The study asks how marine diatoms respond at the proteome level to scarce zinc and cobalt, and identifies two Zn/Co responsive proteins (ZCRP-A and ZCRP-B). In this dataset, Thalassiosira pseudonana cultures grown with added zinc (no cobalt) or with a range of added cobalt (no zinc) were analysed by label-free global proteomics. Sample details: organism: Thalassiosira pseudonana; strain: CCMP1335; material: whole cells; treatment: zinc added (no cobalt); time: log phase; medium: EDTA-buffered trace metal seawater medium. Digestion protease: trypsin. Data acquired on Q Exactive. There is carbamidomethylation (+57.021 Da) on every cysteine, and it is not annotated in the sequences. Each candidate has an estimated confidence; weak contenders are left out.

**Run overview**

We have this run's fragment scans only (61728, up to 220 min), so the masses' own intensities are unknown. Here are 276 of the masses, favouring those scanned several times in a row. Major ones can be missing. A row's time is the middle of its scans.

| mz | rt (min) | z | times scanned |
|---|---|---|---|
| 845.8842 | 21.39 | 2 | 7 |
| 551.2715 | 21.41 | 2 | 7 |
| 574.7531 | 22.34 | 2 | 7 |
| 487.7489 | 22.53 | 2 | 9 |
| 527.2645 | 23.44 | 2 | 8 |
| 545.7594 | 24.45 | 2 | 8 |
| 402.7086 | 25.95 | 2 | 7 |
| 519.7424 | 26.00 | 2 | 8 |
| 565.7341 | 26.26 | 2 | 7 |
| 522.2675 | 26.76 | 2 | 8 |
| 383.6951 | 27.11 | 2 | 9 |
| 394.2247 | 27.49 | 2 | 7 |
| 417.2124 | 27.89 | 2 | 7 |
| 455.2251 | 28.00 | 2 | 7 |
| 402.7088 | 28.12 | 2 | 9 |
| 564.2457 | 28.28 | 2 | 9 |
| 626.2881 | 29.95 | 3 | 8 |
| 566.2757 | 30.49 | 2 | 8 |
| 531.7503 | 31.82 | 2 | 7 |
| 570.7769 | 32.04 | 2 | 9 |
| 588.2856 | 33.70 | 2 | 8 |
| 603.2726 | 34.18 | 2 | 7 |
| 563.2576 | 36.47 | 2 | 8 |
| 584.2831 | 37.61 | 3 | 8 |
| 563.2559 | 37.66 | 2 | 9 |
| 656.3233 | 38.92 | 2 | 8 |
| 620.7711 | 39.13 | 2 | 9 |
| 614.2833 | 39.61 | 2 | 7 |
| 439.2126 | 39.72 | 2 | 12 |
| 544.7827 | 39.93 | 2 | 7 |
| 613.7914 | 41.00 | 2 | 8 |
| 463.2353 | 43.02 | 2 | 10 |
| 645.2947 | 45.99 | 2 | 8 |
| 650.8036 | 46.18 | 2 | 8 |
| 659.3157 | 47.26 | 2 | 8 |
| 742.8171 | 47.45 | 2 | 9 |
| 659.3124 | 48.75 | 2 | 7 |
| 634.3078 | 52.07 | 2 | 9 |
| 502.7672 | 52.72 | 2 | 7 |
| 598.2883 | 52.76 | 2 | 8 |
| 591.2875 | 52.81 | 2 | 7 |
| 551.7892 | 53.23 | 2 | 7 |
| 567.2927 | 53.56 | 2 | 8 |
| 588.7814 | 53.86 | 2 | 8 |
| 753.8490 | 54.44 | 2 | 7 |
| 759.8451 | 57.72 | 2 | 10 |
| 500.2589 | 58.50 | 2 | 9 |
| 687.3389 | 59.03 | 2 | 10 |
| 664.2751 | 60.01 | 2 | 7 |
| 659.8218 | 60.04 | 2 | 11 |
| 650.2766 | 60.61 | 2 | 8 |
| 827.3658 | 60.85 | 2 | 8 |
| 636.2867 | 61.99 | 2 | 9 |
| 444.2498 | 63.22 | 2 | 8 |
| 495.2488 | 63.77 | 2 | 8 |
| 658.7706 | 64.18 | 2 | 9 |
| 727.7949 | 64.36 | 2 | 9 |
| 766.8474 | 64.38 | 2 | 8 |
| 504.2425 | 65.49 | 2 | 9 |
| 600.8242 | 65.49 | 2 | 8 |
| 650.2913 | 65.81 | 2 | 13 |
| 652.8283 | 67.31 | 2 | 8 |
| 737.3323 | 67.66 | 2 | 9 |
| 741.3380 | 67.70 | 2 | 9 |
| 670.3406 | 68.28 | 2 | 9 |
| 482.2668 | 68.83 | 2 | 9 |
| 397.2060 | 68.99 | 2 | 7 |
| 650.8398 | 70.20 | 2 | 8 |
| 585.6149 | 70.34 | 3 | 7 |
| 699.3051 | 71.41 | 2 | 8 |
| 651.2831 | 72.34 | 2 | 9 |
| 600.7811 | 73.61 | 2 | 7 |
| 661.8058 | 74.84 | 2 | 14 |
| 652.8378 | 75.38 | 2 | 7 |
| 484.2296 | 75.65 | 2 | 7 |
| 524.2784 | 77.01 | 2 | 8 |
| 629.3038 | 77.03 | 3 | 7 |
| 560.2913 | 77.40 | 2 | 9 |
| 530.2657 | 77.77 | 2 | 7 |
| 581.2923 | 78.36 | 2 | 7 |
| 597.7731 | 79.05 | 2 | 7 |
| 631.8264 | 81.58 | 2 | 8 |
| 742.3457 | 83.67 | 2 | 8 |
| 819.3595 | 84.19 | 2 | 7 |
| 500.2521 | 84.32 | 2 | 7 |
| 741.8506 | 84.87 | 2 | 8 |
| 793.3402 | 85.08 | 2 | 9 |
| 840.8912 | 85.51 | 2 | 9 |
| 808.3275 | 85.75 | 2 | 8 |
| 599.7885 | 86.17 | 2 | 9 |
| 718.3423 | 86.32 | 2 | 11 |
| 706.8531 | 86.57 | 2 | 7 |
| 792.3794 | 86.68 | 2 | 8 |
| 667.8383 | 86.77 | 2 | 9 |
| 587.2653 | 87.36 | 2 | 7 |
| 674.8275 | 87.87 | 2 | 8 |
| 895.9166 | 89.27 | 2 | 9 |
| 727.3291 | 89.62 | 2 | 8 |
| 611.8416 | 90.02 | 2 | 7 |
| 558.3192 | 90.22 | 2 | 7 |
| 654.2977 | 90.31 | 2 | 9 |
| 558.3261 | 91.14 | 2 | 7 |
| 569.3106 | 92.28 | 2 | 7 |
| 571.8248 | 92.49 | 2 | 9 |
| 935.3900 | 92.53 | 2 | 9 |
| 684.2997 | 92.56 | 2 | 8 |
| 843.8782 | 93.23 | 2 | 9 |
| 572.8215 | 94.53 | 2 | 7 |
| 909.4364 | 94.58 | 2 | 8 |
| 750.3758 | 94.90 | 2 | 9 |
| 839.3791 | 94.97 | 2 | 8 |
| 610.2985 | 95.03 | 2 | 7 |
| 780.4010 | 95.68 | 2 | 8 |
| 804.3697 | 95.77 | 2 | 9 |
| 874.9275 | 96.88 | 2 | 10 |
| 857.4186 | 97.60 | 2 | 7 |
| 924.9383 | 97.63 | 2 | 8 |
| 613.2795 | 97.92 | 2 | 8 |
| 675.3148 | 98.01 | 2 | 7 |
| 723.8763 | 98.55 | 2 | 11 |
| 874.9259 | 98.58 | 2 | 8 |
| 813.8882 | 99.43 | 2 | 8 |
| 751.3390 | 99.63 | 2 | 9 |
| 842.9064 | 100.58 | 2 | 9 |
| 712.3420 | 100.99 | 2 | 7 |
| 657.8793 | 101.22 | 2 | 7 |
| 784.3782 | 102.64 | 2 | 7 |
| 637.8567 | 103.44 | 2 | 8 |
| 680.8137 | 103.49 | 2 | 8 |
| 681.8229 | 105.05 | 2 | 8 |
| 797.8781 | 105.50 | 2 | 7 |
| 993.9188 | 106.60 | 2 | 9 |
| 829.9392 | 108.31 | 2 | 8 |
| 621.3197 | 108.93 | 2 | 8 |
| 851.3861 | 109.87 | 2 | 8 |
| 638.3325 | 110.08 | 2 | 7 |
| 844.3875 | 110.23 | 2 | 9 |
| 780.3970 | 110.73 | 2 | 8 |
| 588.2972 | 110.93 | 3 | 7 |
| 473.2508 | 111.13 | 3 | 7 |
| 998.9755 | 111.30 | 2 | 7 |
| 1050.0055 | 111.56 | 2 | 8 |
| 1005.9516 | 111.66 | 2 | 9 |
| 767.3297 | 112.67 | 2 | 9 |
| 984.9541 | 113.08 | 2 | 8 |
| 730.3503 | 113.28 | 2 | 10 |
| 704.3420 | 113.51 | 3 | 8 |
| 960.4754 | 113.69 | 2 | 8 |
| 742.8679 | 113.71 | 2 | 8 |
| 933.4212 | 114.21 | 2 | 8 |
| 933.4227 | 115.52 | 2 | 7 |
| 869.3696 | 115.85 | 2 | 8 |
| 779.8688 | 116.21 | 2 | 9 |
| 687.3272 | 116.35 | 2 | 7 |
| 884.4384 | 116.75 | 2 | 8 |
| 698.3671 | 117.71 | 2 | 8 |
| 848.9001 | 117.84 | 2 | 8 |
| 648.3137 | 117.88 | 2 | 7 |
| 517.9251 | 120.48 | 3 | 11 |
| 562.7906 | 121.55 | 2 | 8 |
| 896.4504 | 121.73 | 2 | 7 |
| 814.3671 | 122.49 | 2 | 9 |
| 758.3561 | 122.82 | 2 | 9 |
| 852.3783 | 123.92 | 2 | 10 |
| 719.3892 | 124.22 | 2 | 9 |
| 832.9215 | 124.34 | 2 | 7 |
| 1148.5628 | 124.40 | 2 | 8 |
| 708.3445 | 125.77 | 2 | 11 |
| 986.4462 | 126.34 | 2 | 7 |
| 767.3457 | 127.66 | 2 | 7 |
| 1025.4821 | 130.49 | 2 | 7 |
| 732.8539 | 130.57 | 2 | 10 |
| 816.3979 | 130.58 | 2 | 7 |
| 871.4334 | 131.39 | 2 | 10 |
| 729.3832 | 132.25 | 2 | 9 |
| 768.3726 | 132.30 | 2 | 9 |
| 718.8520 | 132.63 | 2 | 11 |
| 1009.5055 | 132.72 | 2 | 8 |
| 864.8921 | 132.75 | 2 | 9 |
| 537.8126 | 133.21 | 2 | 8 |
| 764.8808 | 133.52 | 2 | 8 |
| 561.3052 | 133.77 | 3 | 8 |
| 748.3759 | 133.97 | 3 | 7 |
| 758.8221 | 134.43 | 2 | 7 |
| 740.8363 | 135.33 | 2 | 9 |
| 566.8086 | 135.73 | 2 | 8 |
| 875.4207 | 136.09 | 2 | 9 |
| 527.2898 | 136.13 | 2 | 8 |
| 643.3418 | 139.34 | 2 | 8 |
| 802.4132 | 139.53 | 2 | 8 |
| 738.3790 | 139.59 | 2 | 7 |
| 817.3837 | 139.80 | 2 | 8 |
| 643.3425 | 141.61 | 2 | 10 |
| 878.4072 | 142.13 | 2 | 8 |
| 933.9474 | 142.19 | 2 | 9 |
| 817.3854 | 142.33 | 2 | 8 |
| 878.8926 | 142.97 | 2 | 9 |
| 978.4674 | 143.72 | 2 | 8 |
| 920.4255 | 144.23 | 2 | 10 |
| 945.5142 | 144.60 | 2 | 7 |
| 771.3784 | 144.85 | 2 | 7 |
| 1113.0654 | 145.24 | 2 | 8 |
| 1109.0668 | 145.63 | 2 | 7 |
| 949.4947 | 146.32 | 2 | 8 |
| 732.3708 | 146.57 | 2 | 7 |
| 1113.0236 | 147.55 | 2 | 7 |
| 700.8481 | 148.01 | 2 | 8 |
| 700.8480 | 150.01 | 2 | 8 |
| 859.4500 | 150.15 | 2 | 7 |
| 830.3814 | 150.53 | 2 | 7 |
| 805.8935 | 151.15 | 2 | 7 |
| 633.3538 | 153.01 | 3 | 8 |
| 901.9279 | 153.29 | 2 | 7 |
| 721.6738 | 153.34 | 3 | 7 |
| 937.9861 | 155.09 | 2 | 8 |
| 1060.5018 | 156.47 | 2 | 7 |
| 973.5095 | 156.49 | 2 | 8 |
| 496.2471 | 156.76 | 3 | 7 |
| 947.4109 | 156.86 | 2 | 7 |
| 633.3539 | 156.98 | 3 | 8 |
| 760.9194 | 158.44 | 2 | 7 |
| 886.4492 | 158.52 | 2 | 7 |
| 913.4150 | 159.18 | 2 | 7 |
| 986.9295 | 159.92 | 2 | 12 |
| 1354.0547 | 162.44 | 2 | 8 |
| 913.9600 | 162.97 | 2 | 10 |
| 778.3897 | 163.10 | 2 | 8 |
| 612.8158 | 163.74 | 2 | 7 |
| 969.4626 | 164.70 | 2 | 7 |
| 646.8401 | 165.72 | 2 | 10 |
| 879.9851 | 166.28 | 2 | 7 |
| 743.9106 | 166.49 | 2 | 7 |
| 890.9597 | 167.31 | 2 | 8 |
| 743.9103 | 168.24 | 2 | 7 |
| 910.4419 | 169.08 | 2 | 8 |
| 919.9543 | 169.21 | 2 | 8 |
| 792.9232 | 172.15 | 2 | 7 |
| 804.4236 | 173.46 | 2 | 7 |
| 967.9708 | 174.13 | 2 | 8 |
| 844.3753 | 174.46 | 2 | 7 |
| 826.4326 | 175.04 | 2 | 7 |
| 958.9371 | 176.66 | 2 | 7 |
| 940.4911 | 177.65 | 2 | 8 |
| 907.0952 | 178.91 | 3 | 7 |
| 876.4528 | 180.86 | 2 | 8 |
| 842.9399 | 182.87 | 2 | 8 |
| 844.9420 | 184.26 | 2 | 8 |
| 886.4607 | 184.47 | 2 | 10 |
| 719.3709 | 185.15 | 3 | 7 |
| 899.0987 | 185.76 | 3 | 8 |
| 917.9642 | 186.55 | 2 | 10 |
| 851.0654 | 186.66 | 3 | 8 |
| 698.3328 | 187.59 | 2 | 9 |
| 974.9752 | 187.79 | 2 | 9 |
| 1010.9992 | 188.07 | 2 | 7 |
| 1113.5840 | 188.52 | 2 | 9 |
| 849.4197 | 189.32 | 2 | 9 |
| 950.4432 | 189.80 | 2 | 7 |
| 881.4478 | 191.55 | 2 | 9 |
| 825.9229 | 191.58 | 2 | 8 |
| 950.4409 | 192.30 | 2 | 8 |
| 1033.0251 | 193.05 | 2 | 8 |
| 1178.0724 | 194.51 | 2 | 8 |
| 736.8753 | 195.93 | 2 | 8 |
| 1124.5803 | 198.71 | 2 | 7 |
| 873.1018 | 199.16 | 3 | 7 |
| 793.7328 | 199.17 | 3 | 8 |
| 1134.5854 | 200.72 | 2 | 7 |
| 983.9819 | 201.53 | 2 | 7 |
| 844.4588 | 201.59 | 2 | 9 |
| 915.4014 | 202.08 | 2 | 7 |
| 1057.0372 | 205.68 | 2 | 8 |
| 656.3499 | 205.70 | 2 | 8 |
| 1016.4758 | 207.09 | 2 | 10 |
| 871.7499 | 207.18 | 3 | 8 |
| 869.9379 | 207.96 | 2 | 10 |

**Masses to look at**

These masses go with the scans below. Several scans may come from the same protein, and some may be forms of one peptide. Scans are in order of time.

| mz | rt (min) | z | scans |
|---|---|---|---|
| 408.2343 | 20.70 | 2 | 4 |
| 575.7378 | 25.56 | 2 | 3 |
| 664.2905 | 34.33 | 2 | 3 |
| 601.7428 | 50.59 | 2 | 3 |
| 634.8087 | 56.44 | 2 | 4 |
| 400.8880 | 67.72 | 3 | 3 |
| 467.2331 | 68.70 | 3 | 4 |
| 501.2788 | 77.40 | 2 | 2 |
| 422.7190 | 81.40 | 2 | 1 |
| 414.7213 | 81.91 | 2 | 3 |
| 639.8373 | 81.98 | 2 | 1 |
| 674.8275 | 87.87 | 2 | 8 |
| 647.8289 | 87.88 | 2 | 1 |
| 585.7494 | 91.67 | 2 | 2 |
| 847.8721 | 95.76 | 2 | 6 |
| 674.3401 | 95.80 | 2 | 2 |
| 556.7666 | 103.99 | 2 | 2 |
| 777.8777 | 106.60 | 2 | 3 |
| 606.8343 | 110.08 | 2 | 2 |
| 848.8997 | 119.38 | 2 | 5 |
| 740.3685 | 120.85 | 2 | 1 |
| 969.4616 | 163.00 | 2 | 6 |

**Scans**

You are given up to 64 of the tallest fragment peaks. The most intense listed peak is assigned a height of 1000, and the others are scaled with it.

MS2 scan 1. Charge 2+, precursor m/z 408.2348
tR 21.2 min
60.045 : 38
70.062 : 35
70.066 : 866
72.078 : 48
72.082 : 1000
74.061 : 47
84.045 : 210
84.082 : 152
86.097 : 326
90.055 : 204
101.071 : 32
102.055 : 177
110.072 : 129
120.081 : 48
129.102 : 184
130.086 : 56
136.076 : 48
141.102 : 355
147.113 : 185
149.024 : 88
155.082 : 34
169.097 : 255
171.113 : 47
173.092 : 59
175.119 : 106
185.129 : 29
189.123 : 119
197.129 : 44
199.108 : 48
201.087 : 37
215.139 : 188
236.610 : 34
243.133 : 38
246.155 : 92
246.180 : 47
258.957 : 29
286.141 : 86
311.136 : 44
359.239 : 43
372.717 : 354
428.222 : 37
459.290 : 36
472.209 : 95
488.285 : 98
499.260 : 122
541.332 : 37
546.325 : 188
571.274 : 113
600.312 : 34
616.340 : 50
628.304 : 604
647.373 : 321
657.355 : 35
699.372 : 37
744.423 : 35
Top candidate: APTSAAAVK
Estimated confidence: secure, 99%
From: Diatom pyrenoid component 2 domain-containing protein (THAPSDRAFT_21081, B8BSI9, Thalassiosira pseudonana)
Fragment matches:
S immonium 60.045
P immonium 70.066
V immonium 72.082
T immonium 74.061
K-NH3 immonium 84.082
y1-H2O 129.102
y1-NH3 130.086
a2 141.102
y1 147.113
b2 169.097
internal AV 171.113
internal PT 199.108
y2 246.180
internal PTS 286.141
y8++ 372.717
y5 459.290
y6 546.325
y7 647.373
y8 744.423

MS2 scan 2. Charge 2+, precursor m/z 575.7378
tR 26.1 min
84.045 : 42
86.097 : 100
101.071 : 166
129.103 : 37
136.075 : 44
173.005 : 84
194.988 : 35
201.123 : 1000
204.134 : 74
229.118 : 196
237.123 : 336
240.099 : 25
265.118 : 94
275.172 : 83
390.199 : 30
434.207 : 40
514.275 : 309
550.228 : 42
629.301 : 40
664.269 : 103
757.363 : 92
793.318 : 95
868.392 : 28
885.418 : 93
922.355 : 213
Top candidate: DIEENCDAGK
Estimated confidence: secure, 99%
From: Diatom pyrenoid component 2 domain-containing protein (THAPSDRAFT_21081, B8BSI9, Thalassiosira pseudonana)
Fragment matches:
E-H2O immonium 84.045
L/I immonium 86.097
y1-H2O 129.103
a2 201.123
y2 204.134
b2 229.118
y3 275.172
y4 390.199
y5 550.228
y6 664.269
y7 793.318
y8 922.355

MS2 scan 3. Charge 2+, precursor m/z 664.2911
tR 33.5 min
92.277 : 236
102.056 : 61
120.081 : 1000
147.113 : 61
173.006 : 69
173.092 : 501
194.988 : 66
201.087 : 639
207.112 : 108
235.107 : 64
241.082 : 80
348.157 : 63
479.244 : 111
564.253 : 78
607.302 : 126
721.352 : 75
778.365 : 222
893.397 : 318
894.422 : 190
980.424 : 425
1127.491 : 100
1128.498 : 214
Top candidate: AEFSDGNGASSSAK
Estimated confidence: secure, 99%
From: Diatom pyrenoid component 2 domain-containing protein (THAPSDRAFT_21081, B8BSI9, Thalassiosira pseudonana)
Fragment matches:
E immonium 102.056
F immonium 120.081
y1 147.113
a2 173.092
b2 201.087
internal FS-CO 207.112
internal FS 235.107
b3 348.157
y5 479.244
y12++ 564.253
y7 607.302
y8 721.352
y9 778.365
y10 893.397
y11 980.424
y12 1127.491

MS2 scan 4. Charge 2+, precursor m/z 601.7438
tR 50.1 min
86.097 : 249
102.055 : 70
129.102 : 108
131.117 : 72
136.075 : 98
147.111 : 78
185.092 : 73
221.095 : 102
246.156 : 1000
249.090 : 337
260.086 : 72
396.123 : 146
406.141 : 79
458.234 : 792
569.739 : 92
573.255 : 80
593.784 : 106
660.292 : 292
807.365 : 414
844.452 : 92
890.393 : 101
Top candidate: M[Oxidation]TM[Oxidation]FSDPDAR
Estimated confidence: secure, 99%
From: Acetyl-coa carboxylase (ACC, B5YMF5, Thalassiosira pseudonana)
Fragment matches:
b2-CH4SO 185.092
a2 221.095
y2 246.156
b2 249.090
b3 396.123
y4 458.234
precursor-CH4SO++ 569.739
y5 573.255
y6 660.292
y7 807.365
y8-CH4SO 890.393

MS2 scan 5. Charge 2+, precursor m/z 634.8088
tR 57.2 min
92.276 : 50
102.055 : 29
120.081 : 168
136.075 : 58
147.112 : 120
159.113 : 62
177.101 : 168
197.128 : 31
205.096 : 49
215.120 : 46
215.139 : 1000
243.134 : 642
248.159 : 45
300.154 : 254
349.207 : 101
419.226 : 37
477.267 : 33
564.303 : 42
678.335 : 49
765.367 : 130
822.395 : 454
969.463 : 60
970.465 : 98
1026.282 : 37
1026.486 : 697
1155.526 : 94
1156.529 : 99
Top candidate: IEGFGSNSGATTK
Estimated confidence: secure, 99%
From: Peptidyl-prolyl cis-trans isomerase (THAPSDRAFT_29244, B8C7H9, Thalassiosira pseudonana)
Fragment matches:
E immonium 102.055
F immonium 120.081
y1 147.112
internal GF-CO 177.101
internal GF 205.096
a2 215.139
b2 243.134
y2 248.159
b3 300.154
y3 349.207
y5 477.267
y6 564.303
y7 678.335
y8 765.367
y9 822.395
y10 969.463
y11 1026.486
y12 1155.526
y12 isotope 1156.529

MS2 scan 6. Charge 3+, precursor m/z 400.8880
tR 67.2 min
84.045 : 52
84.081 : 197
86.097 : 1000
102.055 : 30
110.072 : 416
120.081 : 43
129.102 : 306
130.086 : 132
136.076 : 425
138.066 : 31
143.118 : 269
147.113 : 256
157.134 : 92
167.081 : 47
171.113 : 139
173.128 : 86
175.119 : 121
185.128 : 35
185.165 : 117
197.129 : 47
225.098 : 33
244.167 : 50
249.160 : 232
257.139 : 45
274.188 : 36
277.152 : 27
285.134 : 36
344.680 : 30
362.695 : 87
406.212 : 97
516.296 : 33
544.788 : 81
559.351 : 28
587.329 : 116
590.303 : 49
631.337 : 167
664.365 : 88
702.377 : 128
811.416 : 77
Top candidate: LYISHAQVNR
Estimated confidence: secure, 98%
From: RL17, ribosomal protein 17-like 60S large ribosomal subunit (RL17, B8BY08, Thalassiosira pseudonana)
Fragment matches:
Q-NH3 immonium 84.045
L/I immonium 86.097
H immonium 110.072
Y immonium 136.076
y1 175.119
internal SH 225.098
a2 249.160
b2 277.152
y6++ 362.695
y7++ 406.212
y4 516.296
y5 587.329
y7 811.416

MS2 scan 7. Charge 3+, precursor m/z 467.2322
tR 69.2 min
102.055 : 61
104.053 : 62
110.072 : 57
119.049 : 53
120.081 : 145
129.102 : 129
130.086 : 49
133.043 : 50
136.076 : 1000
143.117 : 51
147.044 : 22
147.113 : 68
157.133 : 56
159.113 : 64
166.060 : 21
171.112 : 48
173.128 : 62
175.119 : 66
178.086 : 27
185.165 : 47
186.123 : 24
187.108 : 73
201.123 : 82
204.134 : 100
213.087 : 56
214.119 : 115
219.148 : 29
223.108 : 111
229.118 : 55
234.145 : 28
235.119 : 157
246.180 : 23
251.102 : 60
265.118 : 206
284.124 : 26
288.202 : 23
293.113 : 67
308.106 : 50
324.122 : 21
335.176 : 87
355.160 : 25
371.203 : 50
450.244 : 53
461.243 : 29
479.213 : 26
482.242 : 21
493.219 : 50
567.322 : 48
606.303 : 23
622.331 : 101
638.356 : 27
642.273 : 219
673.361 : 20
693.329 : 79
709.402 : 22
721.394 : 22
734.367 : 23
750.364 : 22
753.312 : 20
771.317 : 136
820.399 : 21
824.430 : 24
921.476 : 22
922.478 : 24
Top candidate: YSVEPDAAVPHSK
Estimated confidence: secure, 99%
From: RL17, ribosomal protein 17-like 60S large ribosomal subunit (RL17, B8BY08, Thalassiosira pseudonana)
Fragment matches:
E immonium 102.055
H immonium 110.072
y1-H2O 129.102
y1-NH3 130.086
Y immonium 136.076
y1 147.113
a2 223.108
y2 234.145
b2 251.102
internal PDA 284.124
internal PDAA 355.160
y3 371.203
y4-H2O 450.244
y9++ 461.243
b4 479.213
y5 567.322
y6 638.356
y7 709.402
y8 824.430
y9 921.476
y9 isotope 922.478
Looks chimeric with: YECFMGK/2 at m/z 467.69, with y2 204.134, b2 293.113, y3 335.176, y4 482.242, y5 642.273, y6 771.317

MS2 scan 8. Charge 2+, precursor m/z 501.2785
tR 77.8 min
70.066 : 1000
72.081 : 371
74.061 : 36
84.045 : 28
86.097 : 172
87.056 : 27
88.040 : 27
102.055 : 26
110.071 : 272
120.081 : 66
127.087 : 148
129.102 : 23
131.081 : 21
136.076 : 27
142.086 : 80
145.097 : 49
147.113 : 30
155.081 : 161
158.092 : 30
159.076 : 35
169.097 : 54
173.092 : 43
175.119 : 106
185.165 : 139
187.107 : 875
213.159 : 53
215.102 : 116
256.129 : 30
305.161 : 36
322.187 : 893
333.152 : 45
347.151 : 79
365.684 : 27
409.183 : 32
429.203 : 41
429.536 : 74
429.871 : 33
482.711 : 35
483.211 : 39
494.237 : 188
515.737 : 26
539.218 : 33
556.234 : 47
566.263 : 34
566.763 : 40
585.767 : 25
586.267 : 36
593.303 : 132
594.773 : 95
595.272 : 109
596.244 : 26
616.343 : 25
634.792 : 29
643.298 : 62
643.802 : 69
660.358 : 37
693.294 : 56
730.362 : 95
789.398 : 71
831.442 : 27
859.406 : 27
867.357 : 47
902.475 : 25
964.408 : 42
Top candidate: VLEGEDIVK
Estimated confidence: favoured, 65%
Runners-up: other [outside chance, 35%]
From: Peptidyl-prolyl cis-trans isomerase (THAPSDRAFT_29244, B8C7H9, Thalassiosira pseudonana), if the peptide is right
Fragment matches:
V immonium 72.081
E-H2O immonium 84.045
L/I immonium 86.097
D immonium 88.040
E immonium 102.055
y1-H2O 129.102
y1 147.113
a2 185.165
b2 213.159
b6 643.298
y6 660.358
y7 789.398
y8 902.475
Looks chimeric with: DVPGTGNEHVGDFR/3 at m/z 500.57, with y1 175.119, b2 215.102, y2 322.187, y4 494.237, y5 593.303, y6 730.362, y7 859.406

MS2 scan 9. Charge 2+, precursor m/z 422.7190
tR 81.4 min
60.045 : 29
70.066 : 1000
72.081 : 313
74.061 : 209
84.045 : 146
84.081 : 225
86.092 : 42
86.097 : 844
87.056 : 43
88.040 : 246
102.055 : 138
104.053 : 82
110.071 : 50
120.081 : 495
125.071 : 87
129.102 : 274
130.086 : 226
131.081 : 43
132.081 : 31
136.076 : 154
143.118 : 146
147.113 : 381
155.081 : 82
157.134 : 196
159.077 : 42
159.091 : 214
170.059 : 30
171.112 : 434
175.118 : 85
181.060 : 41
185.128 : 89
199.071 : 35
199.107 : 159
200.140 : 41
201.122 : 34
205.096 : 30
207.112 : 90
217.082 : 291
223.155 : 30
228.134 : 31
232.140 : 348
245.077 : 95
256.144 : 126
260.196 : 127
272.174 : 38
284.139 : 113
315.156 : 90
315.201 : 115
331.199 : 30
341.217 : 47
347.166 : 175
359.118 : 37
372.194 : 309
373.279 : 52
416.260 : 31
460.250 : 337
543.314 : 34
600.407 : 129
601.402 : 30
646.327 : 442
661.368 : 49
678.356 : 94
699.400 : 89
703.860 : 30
Top candidate: TPWLDGR
Estimated confidence: secure, 99%
From: Peptidyl-prolyl cis-trans isomerase (THAPSDRAFT_29244, B8C7H9, Thalassiosira pseudonana)
Fragment matches:
P immonium 70.066
a1 74.061
L/I immonium 86.097
D immonium 88.040
W immonium 159.091
a2 171.112
y1 175.118
b2 199.107
y2 232.140
internal PW-CO 256.144
internal PW 284.139
y5-NH3++ 315.156
y3 347.166
y6++ 372.194
y4 460.250
y5 646.327

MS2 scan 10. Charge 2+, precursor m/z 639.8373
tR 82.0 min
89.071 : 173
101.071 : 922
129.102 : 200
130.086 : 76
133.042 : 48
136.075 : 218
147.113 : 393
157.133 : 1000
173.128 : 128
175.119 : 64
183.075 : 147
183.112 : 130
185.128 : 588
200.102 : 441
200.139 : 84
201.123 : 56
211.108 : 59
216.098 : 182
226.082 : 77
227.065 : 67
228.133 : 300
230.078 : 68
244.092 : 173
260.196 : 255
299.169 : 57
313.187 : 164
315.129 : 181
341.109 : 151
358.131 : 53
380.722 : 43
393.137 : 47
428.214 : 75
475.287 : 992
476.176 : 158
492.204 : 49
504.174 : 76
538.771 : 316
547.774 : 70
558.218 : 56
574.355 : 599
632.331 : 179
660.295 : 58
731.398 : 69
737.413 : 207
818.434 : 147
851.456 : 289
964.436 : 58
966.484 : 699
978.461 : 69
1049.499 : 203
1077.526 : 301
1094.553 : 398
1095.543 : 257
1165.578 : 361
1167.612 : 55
Top candidate: IAQDNYVSQLK
Estimated confidence: secure, 99%
From: Acetyl-coa carboxylase (ACC, B5YMF5, Thalassiosira pseudonana)
Fragment matches:
Q immonium 101.071
y1-H2O 129.102
y1-NH3 130.086
Y immonium 136.075
y1 147.113
a2 157.133
b2 185.128
internal AQ 200.102
internal SQ 216.098
internal DN 230.078
internal QD 244.092
y2 260.196
b3 313.187
internal AQD 315.129
internal DNY 393.137
b4 428.214
y4 475.287
y9-H2O++ 538.771
y9++ 547.774
y5 574.355
y6 737.413
y7 851.456
y8 966.484
y9-NH3 1077.526
y9 1094.553
y10 1165.578

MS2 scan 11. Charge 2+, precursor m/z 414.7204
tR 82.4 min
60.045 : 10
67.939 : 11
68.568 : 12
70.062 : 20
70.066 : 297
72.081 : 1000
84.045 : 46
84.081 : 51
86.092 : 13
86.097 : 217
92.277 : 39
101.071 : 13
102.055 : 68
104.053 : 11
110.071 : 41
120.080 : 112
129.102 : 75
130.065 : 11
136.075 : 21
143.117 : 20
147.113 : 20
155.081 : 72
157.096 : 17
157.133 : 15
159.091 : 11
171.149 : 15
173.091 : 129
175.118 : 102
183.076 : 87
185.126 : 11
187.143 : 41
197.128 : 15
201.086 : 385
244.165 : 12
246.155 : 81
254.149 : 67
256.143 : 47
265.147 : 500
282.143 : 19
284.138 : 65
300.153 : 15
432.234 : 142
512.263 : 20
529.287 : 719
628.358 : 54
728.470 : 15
Top candidate: EAVPWAR
Estimated confidence: secure, 98%
From: Acetyl-coa carboxylase (ACC, B5YMF5, Thalassiosira pseudonana)
Fragment matches:
P immonium 70.066
V immonium 72.081
E-H2O immonium 84.045
a1 102.055
W immonium 159.091
a2 173.091
y1 175.118
b2-H2O 183.076
internal VP 197.128
b2 201.086
y2 246.155
internal PW-CO 256.143
y4++ 265.147
b3-H2O 282.143
internal PW 284.138
b3 300.153
y3 432.234
y4-NH3 512.263
y4 529.287
y5 628.358

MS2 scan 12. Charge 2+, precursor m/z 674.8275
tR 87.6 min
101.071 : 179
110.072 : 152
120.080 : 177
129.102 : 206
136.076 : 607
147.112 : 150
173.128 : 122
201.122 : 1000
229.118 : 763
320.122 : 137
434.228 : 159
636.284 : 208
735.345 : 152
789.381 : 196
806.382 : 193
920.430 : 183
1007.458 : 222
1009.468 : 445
Top candidate: DLLSNAVSN[Deamidated]GETK
Estimated confidence: probable, 90%
From: RL17, ribosomal protein 17-like 60S large ribosomal subunit (RL17, B8BY08, Thalassiosira pseudonana)
Fragment matches:
y1-H2O 129.102
y1 147.112
a2 201.122
b2 229.118
y4 434.228
y6 636.284
y7 735.345
y8 806.382
y9 920.430
y10 1007.458

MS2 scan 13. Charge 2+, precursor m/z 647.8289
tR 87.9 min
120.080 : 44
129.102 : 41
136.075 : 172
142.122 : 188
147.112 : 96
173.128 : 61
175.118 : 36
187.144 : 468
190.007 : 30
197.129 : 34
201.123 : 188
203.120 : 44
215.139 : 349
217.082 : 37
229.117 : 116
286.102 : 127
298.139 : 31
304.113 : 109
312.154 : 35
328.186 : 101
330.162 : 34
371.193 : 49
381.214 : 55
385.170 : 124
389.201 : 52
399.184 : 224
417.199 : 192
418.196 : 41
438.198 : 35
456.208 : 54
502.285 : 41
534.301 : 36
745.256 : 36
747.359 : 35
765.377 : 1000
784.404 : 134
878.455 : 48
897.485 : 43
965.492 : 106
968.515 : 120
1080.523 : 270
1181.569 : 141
Top candidate: ITDSLPTADAYK
Estimated confidence: secure, 99%
From: V-atpase subunit (THAPSDRAFT_264807, B8CFI9, Thalassiosira pseudonana)
Fragment matches:
y1-H2O 129.102
Y immonium 136.075
y1 147.112
internal SL-CO 173.128
a2 187.144
b2-H2O 197.129
internal SL 201.123
b2 215.139
internal TD 217.082
internal TDS-H2O 286.102
internal TDS 304.113
b3-H2O 312.154
b3 330.162
y3 381.214
internal PTAD 385.170
a4 389.201
b4-H2O 399.184
b4 417.199
internal PTADA 456.208
y7-H2O 747.359
y7 765.377
y8 878.455
y9 965.492
y10 1080.523
y11 1181.569

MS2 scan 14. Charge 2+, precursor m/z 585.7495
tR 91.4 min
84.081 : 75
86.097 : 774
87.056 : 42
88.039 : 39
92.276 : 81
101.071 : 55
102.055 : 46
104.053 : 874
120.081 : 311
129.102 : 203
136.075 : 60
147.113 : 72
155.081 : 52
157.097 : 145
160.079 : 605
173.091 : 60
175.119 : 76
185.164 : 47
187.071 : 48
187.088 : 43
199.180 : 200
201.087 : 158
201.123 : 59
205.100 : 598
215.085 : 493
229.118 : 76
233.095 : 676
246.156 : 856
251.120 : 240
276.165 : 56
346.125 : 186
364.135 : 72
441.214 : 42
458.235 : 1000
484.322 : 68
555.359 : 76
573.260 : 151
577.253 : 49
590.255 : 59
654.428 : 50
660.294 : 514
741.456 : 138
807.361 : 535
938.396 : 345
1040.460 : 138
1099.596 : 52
Relative to scan 4, the neutral mass is about 31.99 Da lighter. Recurring here: scan 4's y2, y4, y5, y6 and y7. Shifted by that mass: scan 4's b3 to 364.135.
Top candidate: MTMFSDPDAR
Estimated confidence: secure, 99%
From: Acetyl-coa carboxylase (ACC, B5YMF5, Thalassiosira pseudonana)
Fragment matches:
D immonium 88.039
M immonium 104.053
F immonium 120.081
y1 175.119
internal DA 187.071
a2 205.100
b2-H2O 215.085
b2 233.095
y2 246.156
b3-H2O 346.125
b3 364.135
y4 458.235
y5 573.260
y6 660.294
y7 807.361
y8 938.396

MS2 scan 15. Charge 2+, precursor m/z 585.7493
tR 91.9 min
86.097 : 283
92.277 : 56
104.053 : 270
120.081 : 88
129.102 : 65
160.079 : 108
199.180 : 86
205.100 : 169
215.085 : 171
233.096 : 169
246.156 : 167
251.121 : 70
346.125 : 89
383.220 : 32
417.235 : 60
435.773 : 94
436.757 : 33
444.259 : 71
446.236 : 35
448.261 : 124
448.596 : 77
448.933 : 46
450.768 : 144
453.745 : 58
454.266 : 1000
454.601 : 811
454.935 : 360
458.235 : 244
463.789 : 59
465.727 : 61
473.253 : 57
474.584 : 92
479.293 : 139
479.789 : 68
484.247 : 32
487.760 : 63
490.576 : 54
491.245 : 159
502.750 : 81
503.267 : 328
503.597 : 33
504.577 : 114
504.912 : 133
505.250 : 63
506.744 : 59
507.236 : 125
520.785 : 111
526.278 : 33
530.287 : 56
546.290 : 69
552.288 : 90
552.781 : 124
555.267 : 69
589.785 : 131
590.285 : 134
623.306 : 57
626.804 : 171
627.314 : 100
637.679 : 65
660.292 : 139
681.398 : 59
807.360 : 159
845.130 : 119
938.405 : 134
The same precursor as scan 14. Recurring here: scan 14's b2, y2, y4, y6, y7 and y8.
Top candidate: MTMFSDPDAR
Estimated confidence: secure, 99%
From: Acetyl-coa carboxylase (ACC, B5YMF5, Thalassiosira pseudonana)
Fragment matches:
M immonium 104.053
F immonium 120.081
a2 205.100
b2-H2O 215.085
b2 233.096
y2 246.156
b3-H2O 346.125
y4 458.235
y6 660.292
y7 807.360
y8 938.405

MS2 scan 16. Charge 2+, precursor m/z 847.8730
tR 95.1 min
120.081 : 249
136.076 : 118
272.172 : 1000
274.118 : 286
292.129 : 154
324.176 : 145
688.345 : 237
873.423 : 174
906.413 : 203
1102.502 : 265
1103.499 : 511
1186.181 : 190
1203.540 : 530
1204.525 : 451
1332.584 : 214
Top candidate: GSFAETNDGGATWEPR
Estimated confidence: probable, 90%
From: Photosynthesis system II assembly factor Ycf48/Hcf136-like domain-containing protein (THAPSDRAFT_11822, B8CFN3, Thalassiosira pseudonana)
Fragment matches:
F immonium 120.081
y2 272.172
b3-H2O 274.118
b3 292.129
y5 688.345
y8 873.423
y10 1102.502
y11 1203.540
y12 1332.584

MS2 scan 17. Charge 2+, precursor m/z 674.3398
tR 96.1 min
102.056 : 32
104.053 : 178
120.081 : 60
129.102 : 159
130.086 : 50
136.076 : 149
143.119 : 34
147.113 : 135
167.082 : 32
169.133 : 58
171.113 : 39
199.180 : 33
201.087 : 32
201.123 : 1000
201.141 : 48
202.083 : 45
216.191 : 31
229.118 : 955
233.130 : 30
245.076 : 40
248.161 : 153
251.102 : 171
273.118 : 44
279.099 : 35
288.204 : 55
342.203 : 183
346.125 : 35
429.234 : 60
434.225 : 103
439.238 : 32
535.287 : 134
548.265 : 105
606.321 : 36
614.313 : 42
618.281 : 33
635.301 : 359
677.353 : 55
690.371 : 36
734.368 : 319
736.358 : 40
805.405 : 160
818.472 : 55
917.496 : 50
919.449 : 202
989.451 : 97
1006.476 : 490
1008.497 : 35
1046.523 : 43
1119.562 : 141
Compared with scan 12, the neutral mass is about 0.98 Da lighter. Recurring here: that scan's b2, y1 and y4. Shifted by that mass: scan 12's y6 to 635.301, y7 to 734.368, y8 to 805.405, y9 to 919.449, y10 to 1006.476.
Top candidate: DLLSNAVSNGETK
Estimated confidence: secure, 99%
From: RL17, ribosomal protein 17-like 60S large ribosomal subunit (RL17, B8BY08, Thalassiosira pseudonana)
Fragment matches:
E immonium 102.056
y1-H2O 129.102
y1-NH3 130.086
internal AV-CO 143.119
y1 147.113
internal AV 171.113
a2 201.123
internal SN 202.083
b2 229.118
y2 248.161
internal SNA 273.118
b3 342.203
b4 429.234
y4 434.225
y5 548.265
b6 614.313
y6 635.301
y7 734.368
y8 805.405
y9 919.449
y10-NH3 989.451
y10 1006.476
y11 1119.562

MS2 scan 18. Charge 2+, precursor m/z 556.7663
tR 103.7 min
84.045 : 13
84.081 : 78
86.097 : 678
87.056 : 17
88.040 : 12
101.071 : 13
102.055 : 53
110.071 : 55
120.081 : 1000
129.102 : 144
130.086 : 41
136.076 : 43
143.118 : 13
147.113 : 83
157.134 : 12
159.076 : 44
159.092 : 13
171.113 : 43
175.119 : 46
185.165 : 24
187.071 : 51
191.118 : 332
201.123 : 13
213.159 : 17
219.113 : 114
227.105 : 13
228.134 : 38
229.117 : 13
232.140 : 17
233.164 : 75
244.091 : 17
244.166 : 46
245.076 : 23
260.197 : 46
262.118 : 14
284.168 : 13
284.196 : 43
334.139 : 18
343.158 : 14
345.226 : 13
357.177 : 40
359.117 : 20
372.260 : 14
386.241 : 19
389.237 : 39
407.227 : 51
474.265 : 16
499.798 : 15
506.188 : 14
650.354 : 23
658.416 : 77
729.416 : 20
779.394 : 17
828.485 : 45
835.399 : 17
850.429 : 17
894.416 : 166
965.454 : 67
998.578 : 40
Top candidate: FADENFELK
Estimated confidence: secure, 99%
From: Peptidyl-prolyl cis-trans isomerase (THAPSDRAFT_29244, B8C7H9, Thalassiosira pseudonana)
Fragment matches:
E-H2O immonium 84.045
K-NH3 immonium 84.081
L/I immonium 86.097
N immonium 87.056
D immonium 88.040
E immonium 102.055
F immonium 120.081
y1-H2O 129.102
y1-NH3 130.086
y1 147.113
internal AD-CO 159.076
internal AD 187.071
a2 191.118
b2 219.113
internal EN 244.091
internal DE 245.076
y2 260.197
internal NF 262.118
b3 334.139
internal DEN 359.117
y3 389.237
internal DENF 506.188
y5 650.354
y6 779.394
y7 894.416
y8 965.454

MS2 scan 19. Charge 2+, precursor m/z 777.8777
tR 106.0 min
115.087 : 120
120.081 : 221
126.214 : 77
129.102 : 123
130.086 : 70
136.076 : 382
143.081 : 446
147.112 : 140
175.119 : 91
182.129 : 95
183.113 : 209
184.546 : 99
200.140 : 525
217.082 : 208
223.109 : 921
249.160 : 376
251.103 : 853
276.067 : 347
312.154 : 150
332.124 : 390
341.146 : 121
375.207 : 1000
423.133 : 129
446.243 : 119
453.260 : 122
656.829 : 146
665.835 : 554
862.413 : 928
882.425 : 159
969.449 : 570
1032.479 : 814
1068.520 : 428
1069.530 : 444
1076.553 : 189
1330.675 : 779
Top candidate: SYLDTISSGNAAPMK
Estimated confidence: probable, 90%
From: Diatom pyrenoid component 2 domain-containing protein (THAPSDRAFT_21081, B8BSI9, Thalassiosira pseudonana)
Fragment matches:
y1-H2O 129.102
y1-NH3 130.086
Y immonium 136.076
y1 147.112
a2 223.109
b2 251.103
y3 375.207
y4 446.243
y9 862.413
y11 1076.553

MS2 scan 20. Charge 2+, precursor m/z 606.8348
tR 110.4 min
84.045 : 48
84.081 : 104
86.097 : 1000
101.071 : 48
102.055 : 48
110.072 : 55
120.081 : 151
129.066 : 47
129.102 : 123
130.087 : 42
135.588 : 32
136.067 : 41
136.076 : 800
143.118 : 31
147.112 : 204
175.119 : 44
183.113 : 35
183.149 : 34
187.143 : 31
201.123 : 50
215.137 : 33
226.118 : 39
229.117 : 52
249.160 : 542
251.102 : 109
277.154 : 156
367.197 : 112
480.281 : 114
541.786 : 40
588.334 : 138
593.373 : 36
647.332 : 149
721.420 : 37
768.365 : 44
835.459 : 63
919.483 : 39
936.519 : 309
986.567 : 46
Top candidate: LYTNGAILGYK
Estimated confidence: secure, 99%
From: RL35A, ribosomal protein 35A 60S large ribosomal subunit (RL35A, B8C8U7, Thalassiosira pseudonana)
Fragment matches:
K-NH3 immonium 84.081
L/I immonium 86.097
internal GA-CO 101.071
internal GA 129.066
y1-H2O 129.102
y1-NH3 130.087
Y immonium 136.076
y1 147.112
a2 249.160
b2 277.154
y3 367.197
y4 480.281
y10-NH3++ 541.786
y5 593.373
y7 721.420
y8 835.459
y9-NH3 919.483
y9 936.519

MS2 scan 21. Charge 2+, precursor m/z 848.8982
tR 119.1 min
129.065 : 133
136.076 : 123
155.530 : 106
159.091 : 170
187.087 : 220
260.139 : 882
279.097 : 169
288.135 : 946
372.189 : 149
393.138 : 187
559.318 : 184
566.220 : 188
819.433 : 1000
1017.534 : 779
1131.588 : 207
Top candidate: TWYDNPTPYGIQNK
Estimated confidence: probable, 90%
From: Diatom pyrenoid component 2 domain-containing protein (THAPSDRAFT_21081, B8BSI9, Thalassiosira pseudonana)
Fragment matches:
Y immonium 136.076
W immonium 159.091
a2 260.139
internal YD 279.097
b2 288.135
y3-NH3 372.189
internal YDN 393.138
y5 559.318
b4 566.220
y7 819.433
y9 1017.534
y10 1131.588

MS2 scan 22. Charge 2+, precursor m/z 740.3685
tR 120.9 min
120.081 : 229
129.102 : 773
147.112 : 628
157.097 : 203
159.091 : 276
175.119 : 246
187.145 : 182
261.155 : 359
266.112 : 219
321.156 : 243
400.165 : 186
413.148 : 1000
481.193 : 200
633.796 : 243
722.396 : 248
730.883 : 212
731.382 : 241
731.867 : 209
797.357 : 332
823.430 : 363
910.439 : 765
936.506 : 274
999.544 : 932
Top candidate: no confident match

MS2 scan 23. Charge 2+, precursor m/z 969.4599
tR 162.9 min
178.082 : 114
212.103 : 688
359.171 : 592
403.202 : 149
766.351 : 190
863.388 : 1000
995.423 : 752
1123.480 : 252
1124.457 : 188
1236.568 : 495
Top candidate: VIPNFMLQGGDFTDGNGR
Estimated confidence: probable, 90%
From: Peptidyl-prolyl cis-trans isomerase (THAPSDRAFT_29244, B8C7H9, Thalassiosira pseudonana)
Fragment matches:
internal PN 212.103
internal PNF 359.171
y4 403.202
y7 766.351
y16++ 863.388
y10 995.423
y11 1123.480
y12 1236.568

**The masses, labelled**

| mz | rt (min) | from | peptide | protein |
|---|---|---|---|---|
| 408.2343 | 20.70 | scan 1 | APTSAAAVK | Diatom pyrenoid component 2 domain-containing protein (B8BSI9) |
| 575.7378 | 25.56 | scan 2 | DIEENCDAGK | Diatom pyrenoid component 2 domain-containing protein (B8BSI9) |
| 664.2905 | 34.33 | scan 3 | AEFSDGNGASSSAK | Diatom pyrenoid component 2 domain-containing protein (B8BSI9) |
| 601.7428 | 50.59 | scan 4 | M[Oxidation]TM[Oxidation]FSDPDAR | ACC |
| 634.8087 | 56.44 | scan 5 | IEGFGSNSGATTK | Peptidyl-prolyl cis-trans isomerase (B8C7H9) |
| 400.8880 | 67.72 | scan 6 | LYISHAQVNR | RL17 |
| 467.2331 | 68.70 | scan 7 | YSVEPDAAVPHSK | RL17 |
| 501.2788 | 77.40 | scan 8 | VLEGEDIVK (uncertain) | Peptidyl-prolyl cis-trans isomerase (B8C7H9), if the peptide is right |
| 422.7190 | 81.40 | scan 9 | TPWLDGR | Peptidyl-prolyl cis-trans isomerase (B8C7H9) |
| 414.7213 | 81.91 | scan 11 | EAVPWAR | ACC |
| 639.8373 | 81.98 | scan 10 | IAQDNYVSQLK | ACC |
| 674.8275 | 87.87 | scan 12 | DLLSNAVSN[Deamidated]GETK | RL17 |
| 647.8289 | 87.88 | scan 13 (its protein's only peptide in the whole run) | ITDSLPTADAYK | V-atpase subunit (B8CFI9) (rests on one peptide) |
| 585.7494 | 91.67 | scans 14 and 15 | MTMFSDPDAR | ACC |
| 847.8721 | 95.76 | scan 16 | GSFAETNDGGATWEPR | Photosynthesis system II assembly factor Ycf48/Hcf136-like domain-containing protein (B8CFN3) |
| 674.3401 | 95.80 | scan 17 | DLLSNAVSNGETK | RL17 |
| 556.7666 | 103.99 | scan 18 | FADENFELK | Peptidyl-prolyl cis-trans isomerase (B8C7H9) |
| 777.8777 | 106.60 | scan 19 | SYLDTISSGNAAPMK | Diatom pyrenoid component 2 domain-containing protein (B8BSI9) |
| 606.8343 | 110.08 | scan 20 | LYTNGAILGYK | RL35A |
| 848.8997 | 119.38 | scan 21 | TWYDNPTPYGIQNK | Diatom pyrenoid component 2 domain-containing protein (B8BSI9) |
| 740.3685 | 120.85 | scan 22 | unlabelled | - |
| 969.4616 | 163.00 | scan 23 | VIPNFMLQGGDFTDGNGR | Peptidyl-prolyl cis-trans isomerase (B8C7H9) |

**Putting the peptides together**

- Scans 1, 2, 3, 19 and 21: 5 peptides of Diatom pyrenoid component 2 domain-containing protein (THAPSDRAFT_21081, B8BSI9, Thalassiosira pseudonana). These scans cover residues 90-103, 248-261, 269-278 and 346-369 of its 512 residues.
- Scans 4, 10, 11, 14 and 15: 3 peptides of Acetyl-coa carboxylase (ACC, B5YMF5, Thalassiosira pseudonana). These scans cover residues 1894-1903, 1994-2000 and 2013-2023 of its 2088 residues.
- Scans 5, 9, 18 and 23: 4 peptides of Peptidyl-prolyl cis-trans isomerase (THAPSDRAFT_29244, B8C7H9, Thalassiosira pseudonana). These scans cover residues 87-104, 114-122, 150-156 and 173-185 of its 195 residues. Scan 8 may belong here too.
- Scans 6, 7, 12 and 17: 3 peptides of RL17, ribosomal protein 17-like 60S large ribosomal subunit (RL17, B8BY08, Thalassiosira pseudonana). These scans cover residues 4-16, 95-107 and 114-123 of its 161 residues.